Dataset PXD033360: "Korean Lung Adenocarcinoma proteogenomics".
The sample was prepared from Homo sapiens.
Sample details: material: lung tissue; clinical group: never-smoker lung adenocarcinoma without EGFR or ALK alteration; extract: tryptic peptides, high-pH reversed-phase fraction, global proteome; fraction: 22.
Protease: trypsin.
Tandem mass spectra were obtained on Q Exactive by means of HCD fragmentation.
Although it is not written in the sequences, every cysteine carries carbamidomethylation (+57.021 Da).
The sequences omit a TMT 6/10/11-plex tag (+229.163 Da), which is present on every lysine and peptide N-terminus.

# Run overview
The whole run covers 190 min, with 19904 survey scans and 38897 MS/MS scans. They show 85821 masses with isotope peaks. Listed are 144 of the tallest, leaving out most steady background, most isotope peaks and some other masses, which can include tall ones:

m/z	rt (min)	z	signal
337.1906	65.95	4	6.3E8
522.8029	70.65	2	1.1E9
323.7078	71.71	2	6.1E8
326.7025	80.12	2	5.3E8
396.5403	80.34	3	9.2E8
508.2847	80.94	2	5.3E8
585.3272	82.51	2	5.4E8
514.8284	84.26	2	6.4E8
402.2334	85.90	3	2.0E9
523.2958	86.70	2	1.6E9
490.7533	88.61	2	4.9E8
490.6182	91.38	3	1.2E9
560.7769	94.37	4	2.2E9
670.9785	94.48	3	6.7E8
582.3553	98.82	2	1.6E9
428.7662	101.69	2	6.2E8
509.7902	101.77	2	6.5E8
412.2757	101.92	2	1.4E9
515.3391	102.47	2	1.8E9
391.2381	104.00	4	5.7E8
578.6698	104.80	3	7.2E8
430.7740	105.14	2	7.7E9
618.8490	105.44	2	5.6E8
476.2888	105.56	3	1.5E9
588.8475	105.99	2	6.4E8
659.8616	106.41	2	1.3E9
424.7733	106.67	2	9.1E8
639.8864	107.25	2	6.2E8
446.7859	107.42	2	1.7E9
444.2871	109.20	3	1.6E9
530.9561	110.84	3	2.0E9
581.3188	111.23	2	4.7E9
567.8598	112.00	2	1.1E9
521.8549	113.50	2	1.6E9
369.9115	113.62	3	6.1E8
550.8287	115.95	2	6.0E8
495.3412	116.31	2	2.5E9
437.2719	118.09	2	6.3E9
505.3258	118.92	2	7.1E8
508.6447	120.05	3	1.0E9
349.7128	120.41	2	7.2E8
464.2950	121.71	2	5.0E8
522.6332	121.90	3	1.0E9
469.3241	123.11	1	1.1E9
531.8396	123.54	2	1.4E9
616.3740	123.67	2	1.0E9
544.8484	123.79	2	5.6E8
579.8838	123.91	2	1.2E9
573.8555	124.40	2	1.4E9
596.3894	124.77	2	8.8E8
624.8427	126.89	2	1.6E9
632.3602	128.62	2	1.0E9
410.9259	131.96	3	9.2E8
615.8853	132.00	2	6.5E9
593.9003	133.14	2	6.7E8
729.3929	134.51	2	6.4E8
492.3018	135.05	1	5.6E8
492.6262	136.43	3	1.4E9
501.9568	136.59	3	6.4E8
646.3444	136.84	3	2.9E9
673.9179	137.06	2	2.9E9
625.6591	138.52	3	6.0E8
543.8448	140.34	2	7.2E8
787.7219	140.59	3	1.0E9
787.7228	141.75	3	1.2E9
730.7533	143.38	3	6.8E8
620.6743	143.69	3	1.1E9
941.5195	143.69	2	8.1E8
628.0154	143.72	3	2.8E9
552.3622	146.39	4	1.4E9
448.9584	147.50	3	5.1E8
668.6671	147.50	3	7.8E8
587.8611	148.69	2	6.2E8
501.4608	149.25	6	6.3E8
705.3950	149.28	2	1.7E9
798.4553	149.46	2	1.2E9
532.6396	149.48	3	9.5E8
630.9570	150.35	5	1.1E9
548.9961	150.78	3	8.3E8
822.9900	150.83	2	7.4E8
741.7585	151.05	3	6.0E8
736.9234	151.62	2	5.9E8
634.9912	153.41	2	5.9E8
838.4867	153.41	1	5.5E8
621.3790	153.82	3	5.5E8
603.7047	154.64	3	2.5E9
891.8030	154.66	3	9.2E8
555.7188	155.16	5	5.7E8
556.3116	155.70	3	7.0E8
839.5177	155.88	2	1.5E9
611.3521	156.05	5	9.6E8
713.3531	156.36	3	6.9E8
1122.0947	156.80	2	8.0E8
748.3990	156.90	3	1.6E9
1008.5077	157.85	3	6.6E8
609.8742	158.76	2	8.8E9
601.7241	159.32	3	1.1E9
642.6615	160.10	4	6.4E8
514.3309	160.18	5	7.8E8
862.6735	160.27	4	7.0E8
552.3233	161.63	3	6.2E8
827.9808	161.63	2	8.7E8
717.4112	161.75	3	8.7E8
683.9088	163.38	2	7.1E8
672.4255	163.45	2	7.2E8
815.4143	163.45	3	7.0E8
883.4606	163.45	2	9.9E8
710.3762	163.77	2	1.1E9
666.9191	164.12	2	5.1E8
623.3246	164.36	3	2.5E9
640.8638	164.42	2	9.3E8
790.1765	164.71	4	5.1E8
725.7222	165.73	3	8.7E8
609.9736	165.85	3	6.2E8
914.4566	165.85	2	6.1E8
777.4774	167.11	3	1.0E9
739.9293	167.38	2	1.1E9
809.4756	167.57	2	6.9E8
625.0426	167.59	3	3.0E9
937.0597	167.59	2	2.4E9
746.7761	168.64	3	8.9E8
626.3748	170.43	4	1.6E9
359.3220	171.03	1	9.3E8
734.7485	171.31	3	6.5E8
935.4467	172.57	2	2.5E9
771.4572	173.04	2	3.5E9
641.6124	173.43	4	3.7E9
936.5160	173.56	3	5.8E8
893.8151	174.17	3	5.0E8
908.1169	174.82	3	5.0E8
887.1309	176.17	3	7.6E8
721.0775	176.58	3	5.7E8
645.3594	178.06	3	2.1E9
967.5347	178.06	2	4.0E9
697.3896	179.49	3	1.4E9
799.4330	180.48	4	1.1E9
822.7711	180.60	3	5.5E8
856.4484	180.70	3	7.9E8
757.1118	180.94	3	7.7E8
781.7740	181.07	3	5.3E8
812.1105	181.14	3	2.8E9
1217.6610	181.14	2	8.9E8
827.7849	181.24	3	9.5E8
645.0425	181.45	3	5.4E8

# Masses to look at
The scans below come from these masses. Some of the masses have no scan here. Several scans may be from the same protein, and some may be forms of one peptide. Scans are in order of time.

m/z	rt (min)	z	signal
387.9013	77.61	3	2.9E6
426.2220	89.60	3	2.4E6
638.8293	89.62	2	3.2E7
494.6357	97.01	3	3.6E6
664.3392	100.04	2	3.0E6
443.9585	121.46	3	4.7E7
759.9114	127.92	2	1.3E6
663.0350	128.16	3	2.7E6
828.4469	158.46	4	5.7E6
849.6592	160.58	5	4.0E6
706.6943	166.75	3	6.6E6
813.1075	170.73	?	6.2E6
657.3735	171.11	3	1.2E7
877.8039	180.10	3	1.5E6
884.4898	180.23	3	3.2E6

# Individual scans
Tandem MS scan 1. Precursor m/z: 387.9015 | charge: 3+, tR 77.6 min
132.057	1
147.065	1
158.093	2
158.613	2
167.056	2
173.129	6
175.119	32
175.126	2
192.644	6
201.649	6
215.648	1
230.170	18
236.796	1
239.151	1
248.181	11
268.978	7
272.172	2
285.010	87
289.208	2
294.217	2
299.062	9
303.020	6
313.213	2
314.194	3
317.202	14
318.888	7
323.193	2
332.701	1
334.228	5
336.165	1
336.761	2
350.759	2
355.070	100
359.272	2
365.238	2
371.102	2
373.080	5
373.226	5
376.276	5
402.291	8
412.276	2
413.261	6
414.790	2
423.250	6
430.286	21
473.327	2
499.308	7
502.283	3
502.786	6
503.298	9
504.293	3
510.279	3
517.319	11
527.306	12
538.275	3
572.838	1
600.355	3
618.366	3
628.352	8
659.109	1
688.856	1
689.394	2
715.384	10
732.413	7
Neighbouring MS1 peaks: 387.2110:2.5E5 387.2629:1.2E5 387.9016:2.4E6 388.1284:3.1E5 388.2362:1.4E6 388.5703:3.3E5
Fragment matches: 158.09: y1-NH3+ | 175.12: y1+ | 215.65: y3++ | 230.17: intact tag | 289.21: a1+ | 314.19: y2-NH3+ | 317.20: b1+ | 323.19: y5++ | 402.29: a2+ | 412.28: b2-H2O+ | 413.26: y3-NH3+ | 423.25: y7++ | 430.29: b2+ | 499.31: b3-H2O+ | 517.32: b3+ | 527.31: y4-NH3+ | 600.36: b4-H2O+ | 618.37: b4+ | 628.35: y5-NH3+ | 715.38: b5-NH3+ | 732.41: b5+
ID: SISTNVRR - 99%
From: Armadillo-like helical domain-containing protein 3 (ARMH3, Q5T2E6)

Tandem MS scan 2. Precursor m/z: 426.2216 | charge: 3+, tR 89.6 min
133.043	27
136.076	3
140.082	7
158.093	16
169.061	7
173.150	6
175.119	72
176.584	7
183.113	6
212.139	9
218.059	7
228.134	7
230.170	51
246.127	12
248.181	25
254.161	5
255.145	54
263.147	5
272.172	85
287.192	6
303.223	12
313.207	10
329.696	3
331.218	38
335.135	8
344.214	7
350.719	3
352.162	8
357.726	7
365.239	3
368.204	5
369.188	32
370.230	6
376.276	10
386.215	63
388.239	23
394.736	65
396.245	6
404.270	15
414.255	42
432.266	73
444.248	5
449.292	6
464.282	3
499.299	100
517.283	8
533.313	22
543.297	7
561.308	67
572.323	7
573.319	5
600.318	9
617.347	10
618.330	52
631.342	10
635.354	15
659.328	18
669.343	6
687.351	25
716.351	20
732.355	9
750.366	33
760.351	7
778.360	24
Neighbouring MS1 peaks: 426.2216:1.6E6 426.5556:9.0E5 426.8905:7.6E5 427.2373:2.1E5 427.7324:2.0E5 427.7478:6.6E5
Fragment matches: 133.04: immonium C(cam) | 158.09: y1-NH3+ | 175.12: y1+ | 218.06: internal GC | 228.13: internal LN | 230.17: intact tag | 254.16: y2-H2O+ | 255.15: y2-NH3+ | 272.17: y2+ | 303.22: a1+ | 331.22: b1+ | 368.20: y3-H2O+ | 369.19: y3-NH3+ | 386.22: y3+ | 404.27: a2+ | 414.26: b2-H2O+ | 432.27: b2+ | 499.30: y4+ | 533.31: a3+ | 543.30: b3-H2O+ | 561.31: b3+ | 600.32: b4-H2O+ | 618.33: b4+ | 659.33: y5+ | 716.35: y6+ | 750.37: a5+ | 760.35: b5-H2O+ | 778.36: b5+
ID: TTEGCLNPR - 99%
From: Integrin beta-2 (ITGB2, P05107)

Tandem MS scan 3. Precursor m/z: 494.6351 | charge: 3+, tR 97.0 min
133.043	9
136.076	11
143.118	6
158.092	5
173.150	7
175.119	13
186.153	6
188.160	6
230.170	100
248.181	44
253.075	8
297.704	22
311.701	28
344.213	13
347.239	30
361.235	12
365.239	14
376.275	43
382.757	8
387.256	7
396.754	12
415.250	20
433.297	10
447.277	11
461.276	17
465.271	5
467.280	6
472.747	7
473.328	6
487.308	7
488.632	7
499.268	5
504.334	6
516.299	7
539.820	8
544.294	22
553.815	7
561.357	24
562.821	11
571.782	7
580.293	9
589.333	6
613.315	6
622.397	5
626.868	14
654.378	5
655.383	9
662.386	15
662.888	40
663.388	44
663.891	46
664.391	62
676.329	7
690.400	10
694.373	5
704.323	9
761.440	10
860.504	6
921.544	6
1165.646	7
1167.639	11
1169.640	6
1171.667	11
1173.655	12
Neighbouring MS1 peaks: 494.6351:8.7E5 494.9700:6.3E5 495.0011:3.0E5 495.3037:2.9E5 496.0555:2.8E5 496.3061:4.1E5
Fragment matches: 230.17: intact tag | 376.28: y1+ | 396.75: b5++ | 461.28: b6++ | 487.31: y2-NH3+ | 488.63: p-H2O+++ | 504.33: y2+ | 553.82: b8++ | 561.36: y3+ | 690.40: y4+ | 921.54: b6+
ID: HLVRGEGQK - 55%
From: T cell receptor beta variable 16 (TRBV16, A0A087WV62), if the peptide is right

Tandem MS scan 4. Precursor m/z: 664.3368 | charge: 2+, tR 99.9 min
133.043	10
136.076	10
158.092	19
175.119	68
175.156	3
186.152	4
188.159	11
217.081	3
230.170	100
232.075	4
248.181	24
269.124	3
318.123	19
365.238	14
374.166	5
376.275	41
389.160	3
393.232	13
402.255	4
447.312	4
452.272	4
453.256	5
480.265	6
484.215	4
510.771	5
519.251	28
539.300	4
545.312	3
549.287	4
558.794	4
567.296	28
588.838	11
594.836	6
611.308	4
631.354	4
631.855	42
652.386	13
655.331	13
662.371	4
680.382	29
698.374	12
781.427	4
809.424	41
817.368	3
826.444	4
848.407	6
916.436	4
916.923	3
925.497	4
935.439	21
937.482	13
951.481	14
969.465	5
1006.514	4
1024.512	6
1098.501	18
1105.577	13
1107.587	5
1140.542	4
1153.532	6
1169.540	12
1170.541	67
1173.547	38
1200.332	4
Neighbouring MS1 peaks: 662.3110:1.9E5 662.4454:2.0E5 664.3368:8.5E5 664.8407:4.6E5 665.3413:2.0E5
Fragment matches: 136.08: immonium Y | 158.09: y1-NH3+ | 175.12: y1+ | 230.17: intact tag | 365.24: a1+ | 374.17: y3-NH3+ | 393.23: b1+ | 452.27: a2+ | 480.27: b2+ | 519.25: y4+ | 539.30: a3+ | 549.29: b3-H2O+ | 567.30: b3+ | 652.39: a4+ | 655.33: p-H2O++ | 662.37: b4-H2O+ | 680.38: b4+ | 781.43: a5+ | 809.42: b5+ | 848.41: y7+ | 935.44: y8+ | 937.48: b6+ | 1024.51: b7+
ID: YSSLEQSER - 99%
From: Snurportin-1 (SNUPN, O95149)

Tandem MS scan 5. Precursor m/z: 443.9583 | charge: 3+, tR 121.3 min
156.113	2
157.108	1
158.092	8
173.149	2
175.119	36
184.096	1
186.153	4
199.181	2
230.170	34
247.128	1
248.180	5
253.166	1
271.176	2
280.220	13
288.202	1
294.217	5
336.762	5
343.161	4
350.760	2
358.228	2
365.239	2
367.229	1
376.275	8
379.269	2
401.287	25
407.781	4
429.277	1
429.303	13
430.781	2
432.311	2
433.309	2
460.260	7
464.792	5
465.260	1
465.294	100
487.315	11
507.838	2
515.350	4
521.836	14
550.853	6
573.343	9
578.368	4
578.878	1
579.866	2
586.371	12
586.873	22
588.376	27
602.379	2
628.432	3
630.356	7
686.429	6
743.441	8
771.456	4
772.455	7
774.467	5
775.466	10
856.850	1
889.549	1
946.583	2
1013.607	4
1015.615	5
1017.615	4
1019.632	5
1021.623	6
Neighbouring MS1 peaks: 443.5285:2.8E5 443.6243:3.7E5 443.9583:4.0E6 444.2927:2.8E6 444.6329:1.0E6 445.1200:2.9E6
Fragment matches: 157.11: y1-H2O+ | 158.09: y1-NH3+ | 175.12: y1+ | 230.17: intact tag | 271.18: y2-NH3+ | 288.20: y2+ | 294.22: b1++ | 343.16: internal LGGD | 350.76: b2++ | 379.27: b3++ | 401.29: y3+ | 407.78: b4++ | 465.29: b5++ | 521.84: b6++ | 630.36: y6+ | 743.44: y7+
ID: KLGGDLLR - 99%
From: Integrin beta-2 (ITGB2, P05107)

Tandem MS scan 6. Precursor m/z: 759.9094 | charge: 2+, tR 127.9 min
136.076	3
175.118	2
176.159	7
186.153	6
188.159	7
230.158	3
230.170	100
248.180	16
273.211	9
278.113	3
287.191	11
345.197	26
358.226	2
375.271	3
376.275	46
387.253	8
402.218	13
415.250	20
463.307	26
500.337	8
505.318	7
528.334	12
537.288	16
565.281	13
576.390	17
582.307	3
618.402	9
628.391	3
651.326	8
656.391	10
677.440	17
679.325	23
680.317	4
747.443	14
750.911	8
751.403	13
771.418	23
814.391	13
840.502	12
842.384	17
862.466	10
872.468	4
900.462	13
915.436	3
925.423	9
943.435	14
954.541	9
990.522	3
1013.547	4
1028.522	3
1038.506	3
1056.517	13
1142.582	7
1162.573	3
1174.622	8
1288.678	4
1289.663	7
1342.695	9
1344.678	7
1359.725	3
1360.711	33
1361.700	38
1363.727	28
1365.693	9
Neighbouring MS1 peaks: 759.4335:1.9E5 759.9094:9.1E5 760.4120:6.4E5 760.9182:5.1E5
Fragment matches: 136.08: immonium Y | 230.17: intact tag | 345.20: b1+ | 376.28: y1+ | 402.22: b2+ | 463.31: y2+ | 537.29: a3+ | 565.28: b3+ | 576.39: y3+ | 651.33: a4+ | 677.44: y4+ | 679.33: b4+ | 750.91: p-H2O++ | 751.40: p-NH3++ | 814.39: a5+ | 840.50: y5+ | 842.38: b5+ | 915.44: a6+ | 925.42: b6-H2O+ | 943.44: b6+ | 954.54: y6+ | 1028.52: a7+ | 1038.51: b7-H2O+ | 1056.52: b7+ | 1174.62: y8+
ID: DGYNYTLSK - 90%
From: Protein S100-A11 (S100A11, P31949)
Probably co-isolated: GQLQDELEK (2+, m/z 759.43): 415.25: b2+ | 505.32: y2+ | 528.33: b3+ | 618.40: y3+ | 656.39: b4+ | 747.44: y4+ | 771.42: b5+ | 862.47: y5+ | 900.46: b6+ | 990.52: y6+ | 1013.55: b7+ | 1142.58: b8+

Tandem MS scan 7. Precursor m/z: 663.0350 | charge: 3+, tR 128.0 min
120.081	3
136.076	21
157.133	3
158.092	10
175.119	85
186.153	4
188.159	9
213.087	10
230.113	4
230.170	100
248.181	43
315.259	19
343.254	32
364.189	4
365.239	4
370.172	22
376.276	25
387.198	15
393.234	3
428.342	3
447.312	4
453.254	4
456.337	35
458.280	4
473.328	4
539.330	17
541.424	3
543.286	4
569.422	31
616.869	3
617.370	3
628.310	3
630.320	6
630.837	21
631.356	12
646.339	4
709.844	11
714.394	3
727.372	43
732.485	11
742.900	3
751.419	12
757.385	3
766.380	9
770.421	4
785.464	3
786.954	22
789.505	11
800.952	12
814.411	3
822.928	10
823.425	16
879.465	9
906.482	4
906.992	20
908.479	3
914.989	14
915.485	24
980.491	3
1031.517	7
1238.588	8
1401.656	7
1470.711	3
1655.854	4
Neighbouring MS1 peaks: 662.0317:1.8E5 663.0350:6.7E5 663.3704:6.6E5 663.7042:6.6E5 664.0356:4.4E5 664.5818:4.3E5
Fragment matches: 136.08: immonium Y | 158.09: y1-NH3+ | 175.12: y1+ | 213.09: internal PD | 230.17: intact tag | 315.26: a1+ | 343.25: b1+ | 364.19: y7++ | 370.17: y3-NH3+ | 387.20: y3+ | 428.34: a2+ | 456.34: b2+ | 541.42: a3+ | 543.29: y5+ | 569.42: b3+ | 628.31: y12++ | 630.32: y6+ | 709.84: y13++ | 714.39: b11-NH3++ | 727.37: y7+ | 732.49: b4+ | 742.90: b12-NH3++ | 751.42: b12++ | 757.39: y14-H2O++ | 766.38: y14++ | 789.51: b5+ | 800.95: b13++ | 814.41: y15-NH3++ | 822.93: y15++ | 823.43: y15++ 13C | 906.99: b15++ | 980.49: y9-NH3+ | 1238.59: y12-NH3+ | 1401.66: y13-NH3+
ID: LLIYGNSNRPSGVPDR - 99%
From: Immunoglobulin lambda variable 1-40 (IGLV1-40, P01703)

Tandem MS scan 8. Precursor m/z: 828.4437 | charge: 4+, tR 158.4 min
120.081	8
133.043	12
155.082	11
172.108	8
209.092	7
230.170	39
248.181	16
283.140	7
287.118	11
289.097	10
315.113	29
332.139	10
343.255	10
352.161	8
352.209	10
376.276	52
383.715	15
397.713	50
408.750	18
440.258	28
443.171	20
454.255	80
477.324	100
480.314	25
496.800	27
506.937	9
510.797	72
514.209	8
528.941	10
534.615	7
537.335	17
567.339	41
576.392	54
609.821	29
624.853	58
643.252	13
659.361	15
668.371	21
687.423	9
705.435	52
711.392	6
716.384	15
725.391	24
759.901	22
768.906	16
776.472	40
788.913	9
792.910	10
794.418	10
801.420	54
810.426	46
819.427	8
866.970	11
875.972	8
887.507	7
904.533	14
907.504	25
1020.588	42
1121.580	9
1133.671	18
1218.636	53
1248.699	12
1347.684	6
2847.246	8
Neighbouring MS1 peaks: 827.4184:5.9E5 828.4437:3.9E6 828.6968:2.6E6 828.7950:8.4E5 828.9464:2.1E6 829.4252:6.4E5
Fragment matches: 133.04: immonium C(cam) | 155.08: internal GP | 230.17: intact tag | 289.10: internal CQ | 315.11: internal GPC | 343.26: b1+ | 376.28: y1+ | 397.71: b5++ | 443.17: internal PGCQ | 454.26: b6++ | 477.32: y2+ | 480.31: b2+ | 510.80: b7++ | 514.21: internal PGCQA | 537.34: b3+ | 567.34: b8++ | 576.39: y3+ | 609.82: y9++ | 624.85: b9++ | 643.25: internal PGCQAE | 659.36: b10-H2O++ | 668.37: b10++ | 687.42: y4-H2O+ | 705.44: y4+ | 716.38: b11-H2O++ | 725.39: b11++ | 759.90: b12-H2O++ | 768.91: b12++ | 776.47: y5+ | 794.42: b5+ | 810.43: b13-H2O++ | 819.43: b13++ | 866.97: b14-H2O++ | 875.97: b14++ | 887.51: y6-NH3+ | 904.53: y6+ | 907.50: b6+ | 1020.59: b7+ | 1121.58: y8+ | 1133.67: b8+ | 1218.64: y9+ | 1248.70: b9+ | 1347.68: y10+
ID: LHGPCLIIDSNSTILVEPGCQAEVTK via the M+1 peak - 99%
From: 5-oxoprolinase (OPLAH, O14841)

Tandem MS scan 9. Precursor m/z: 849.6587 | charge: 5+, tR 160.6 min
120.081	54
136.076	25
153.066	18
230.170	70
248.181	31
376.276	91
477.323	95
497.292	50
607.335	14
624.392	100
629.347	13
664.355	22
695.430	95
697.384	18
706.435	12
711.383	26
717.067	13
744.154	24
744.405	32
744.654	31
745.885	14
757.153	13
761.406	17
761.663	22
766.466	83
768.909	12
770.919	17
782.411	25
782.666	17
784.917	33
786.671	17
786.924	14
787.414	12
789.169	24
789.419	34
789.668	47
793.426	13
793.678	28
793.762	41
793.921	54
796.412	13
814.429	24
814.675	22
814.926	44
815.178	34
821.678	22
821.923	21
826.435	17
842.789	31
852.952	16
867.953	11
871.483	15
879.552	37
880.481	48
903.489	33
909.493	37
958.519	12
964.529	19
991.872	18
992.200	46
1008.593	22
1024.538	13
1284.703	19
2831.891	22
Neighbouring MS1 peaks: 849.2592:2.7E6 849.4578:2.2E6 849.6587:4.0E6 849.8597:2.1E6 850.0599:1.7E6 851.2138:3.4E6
Fragment matches: 120.08: immonium F | 136.08: immonium Y | 230.17: intact tag | 376.28: y1+ | 477.32: y2+ | 497.29: b5++ | 607.34: b7++ | 624.39: y3+ | 664.36: b8++ | 695.43: y4+ | 717.07: b13+++ | 745.89: b9++ | 766.47: y5+ | 787.41: b10-H2O++ | 793.76: b15+++ | 796.41: b10++ | 842.79: b16+++ | 852.95: b11++ | 879.55: y6+ | 880.48: b17+++ | 909.49: b18+++ | 958.52: b19+++ | 1008.59: y7+
ID: YAGKDGYNYTLSKTEFLSFM(ox)NTELAAFTK via the M+1 peak - 95%
From: Protein S100-A11 (S100A11, P31949)

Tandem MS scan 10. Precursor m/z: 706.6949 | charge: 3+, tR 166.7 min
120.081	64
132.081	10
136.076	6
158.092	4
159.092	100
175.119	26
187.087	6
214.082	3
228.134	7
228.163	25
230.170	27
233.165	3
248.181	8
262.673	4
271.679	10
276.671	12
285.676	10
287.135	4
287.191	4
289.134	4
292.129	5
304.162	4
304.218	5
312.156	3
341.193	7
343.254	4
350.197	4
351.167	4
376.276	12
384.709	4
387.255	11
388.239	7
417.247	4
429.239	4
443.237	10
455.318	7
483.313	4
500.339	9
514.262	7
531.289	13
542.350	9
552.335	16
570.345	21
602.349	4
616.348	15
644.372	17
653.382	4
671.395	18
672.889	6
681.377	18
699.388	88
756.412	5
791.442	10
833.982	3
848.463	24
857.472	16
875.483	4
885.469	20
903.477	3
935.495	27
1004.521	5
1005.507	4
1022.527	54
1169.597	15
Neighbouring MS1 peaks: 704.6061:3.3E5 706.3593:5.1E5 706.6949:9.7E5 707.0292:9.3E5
Fragment matches: 120.08: immonium F | 158.09: y1-NH3+ | 159.09: immonium W | 175.12: y1+ | 228.13: internal LN | 230.17: intact tag | 287.14: y2-NH3+ | 287.19: b1+ | 292.13: internal SGF | 304.16: y2+ | 417.25: y3+ | 483.31: b3-CH4SO+ | 514.26: y4-NH3+ | 531.29: y4+ | 570.35: b4-CH4SO+ | 644.37: y5+ | 699.39: b5-CH4SO+ | 791.44: y6+ | 848.46: y7+ | 885.47: b6-CH4SO+ | 935.50: y8+ | 1004.52: y9-H2O+ | 1005.51: y9-NH3+ | 1022.53: y9+ | 1169.60: y10+
ID: GM(ox)LSEWFSSGFLNLER - 90%
From: Malonyl-CoA decarboxylase, mitochondrial (MLYCD, O95822)

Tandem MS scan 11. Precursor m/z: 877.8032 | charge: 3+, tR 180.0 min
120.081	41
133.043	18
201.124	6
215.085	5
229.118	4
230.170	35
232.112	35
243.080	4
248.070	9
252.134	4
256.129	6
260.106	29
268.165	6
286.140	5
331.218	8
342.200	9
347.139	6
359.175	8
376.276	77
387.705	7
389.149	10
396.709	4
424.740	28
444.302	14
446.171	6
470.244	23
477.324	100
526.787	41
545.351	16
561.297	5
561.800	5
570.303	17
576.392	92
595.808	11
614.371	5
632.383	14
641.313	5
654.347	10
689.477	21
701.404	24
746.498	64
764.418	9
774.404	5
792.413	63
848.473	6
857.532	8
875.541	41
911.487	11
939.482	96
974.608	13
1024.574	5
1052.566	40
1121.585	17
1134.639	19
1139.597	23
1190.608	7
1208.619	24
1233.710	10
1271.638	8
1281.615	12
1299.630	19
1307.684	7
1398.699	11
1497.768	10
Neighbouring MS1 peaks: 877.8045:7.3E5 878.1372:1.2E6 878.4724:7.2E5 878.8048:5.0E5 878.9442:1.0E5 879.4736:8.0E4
Fragment matches: 120.08: immonium F | 133.04: immonium C(cam) | 201.12: internal LS | 229.12: internal VE | 230.17: intact tag | 232.11: internal CV-CO | 248.07: internal SC | 260.11: internal CV | 286.14: internal VEG | 331.22: b1+ | 347.14: internal SCV | 359.18: internal CVV | 376.28: y1+ | 389.15: internal CVE | 444.30: b2+ | 446.17: internal CVEG | 477.32: y2+ | 545.35: b3+ | 576.39: y3+ | 614.37: b4-H2O+ | 632.38: b4+ | 689.48: y4+ | 746.50: y5+ | 764.42: a5+ | 774.40: b5-H2O+ | 792.41: b5+ | 857.53: y6-H2O+ | 875.54: y6+ | 911.49: y14-H2O++ | 939.48: b6+ | 974.61: y7+ | 1024.57: a7+ | 1052.57: b7+ | 1121.59: b8-H2O+ | 1134.64: y8+ | 1139.60: b8+ | 1233.71: y9+ | 1271.64: a9+ | 1281.62: b9-H2O+ | 1299.63: b9+ | 1398.70: b10+ | 1497.77: b11+
ID: TLTSCFLSCVVCVEGIVTK - 99%
From: DNA replication licensing factor MCM3 (MCM3, P25205)

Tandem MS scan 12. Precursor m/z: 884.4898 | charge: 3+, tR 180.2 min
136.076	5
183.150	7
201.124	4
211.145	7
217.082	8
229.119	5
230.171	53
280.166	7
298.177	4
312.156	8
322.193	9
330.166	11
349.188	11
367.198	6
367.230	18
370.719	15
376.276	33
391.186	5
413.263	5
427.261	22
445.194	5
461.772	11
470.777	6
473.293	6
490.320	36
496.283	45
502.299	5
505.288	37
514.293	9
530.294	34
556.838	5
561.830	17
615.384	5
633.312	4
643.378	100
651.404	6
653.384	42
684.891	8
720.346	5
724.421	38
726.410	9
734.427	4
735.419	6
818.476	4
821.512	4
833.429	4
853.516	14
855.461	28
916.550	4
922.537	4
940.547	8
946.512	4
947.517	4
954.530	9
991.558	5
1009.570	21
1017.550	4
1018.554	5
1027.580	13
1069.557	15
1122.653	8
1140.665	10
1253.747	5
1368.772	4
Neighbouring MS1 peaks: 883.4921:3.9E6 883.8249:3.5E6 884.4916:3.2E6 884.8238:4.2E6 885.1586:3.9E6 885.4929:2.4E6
Fragment matches: 136.08: immonium Y | 183.15: internal LP-CO | 201.12: internal LS | 211.15: internal LP | 217.08: internal DT | 229.12: internal LD | 230.17: intact tag | 280.17: internal PLS-H2O | 298.18: internal PLS | 312.16: internal LDT-H2O | 322.19: b3++ | 330.17: internal LDT | 367.23: b1+ | 370.72: b4++ | 376.28: y1+ | 427.26: b5++ | 445.19: internal DTLD | 461.77: b6-H2O++ | 470.78: b6++ | 473.29: y2-NH3+ | 490.32: y2+ | 502.30: a2+ | 505.29: b7-H2O++ | 514.29: b7++ | 530.29: b2+ | 561.83: b8-H2O++ | 615.38: a3+ | 643.38: b3+ | 653.38: y3+ | 684.89: b10++ | 724.42: y4+ | 726.41: b11-H2O++ | 735.42: b11++ | 853.52: b5+ | 855.46: y5+ | 922.54: b6-H2O+ | 940.55: b6+ | 947.52: y15-H2O++ | 954.53: y6+ | 1009.57: b7-H2O+ | 1027.58: b7+ | 1069.56: y7+ | 1122.65: b8-H2O+ | 1140.67: b8+ | 1253.75: b9+ | 1368.77: b10+
ID: HYLPLSSILDTLDVMAYNK - 99%
From: Beta-hexosaminidase subunit alpha (HEXA, P06865)

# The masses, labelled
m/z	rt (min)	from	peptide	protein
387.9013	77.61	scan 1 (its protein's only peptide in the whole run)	SISTNVRR	ARMH3 (rests on one peptide)
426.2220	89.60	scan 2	TTEGCLNPR	ITGB2
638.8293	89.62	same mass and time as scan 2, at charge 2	TTEGCLNPR	ITGB2
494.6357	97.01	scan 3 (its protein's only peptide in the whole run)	HLVRGEGQK (uncertain)	TRBV16, if the peptide is right (rests on one peptide)
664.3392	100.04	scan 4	YSSLEQSER	SNUPN
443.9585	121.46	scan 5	KLGGDLLR	ITGB2
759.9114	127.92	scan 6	DGYNYTLSK	S100A11
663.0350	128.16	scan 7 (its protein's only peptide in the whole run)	LLIYGNSNRPSGVPDR	IGLV1-40 (rests on one peptide)
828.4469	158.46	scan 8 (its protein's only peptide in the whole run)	LHGPCLIIDSNSTILVEPGCQAEVTK via the M+1 peak	OPLAH (rests on one peptide)
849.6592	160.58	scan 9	YAGKDGYNYTLSKTEFLSFM(ox)NTELAAFTK via the M+1 peak	S100A11
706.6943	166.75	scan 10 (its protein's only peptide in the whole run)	GM(ox)LSEWFSSGFLNLER	MLYCD (rests on one peptide)
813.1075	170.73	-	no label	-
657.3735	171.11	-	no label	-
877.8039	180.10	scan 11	TLTSCFLSCVVCVEGIVTK	MCM3
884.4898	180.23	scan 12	HYLPLSSILDTLDVMAYNK	HEXA

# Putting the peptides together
- Scans 2 and 5: 2 peptides of Integrin beta-2 (ITGB2, P05107). These scans cover residues 148-155 and 578-586 of its 769 residues.
- Scans 6 and 9: 2 peptides of Protein S100-A11 (S100A11, P31949). These scans cover residues 24-52 of its 105 residues.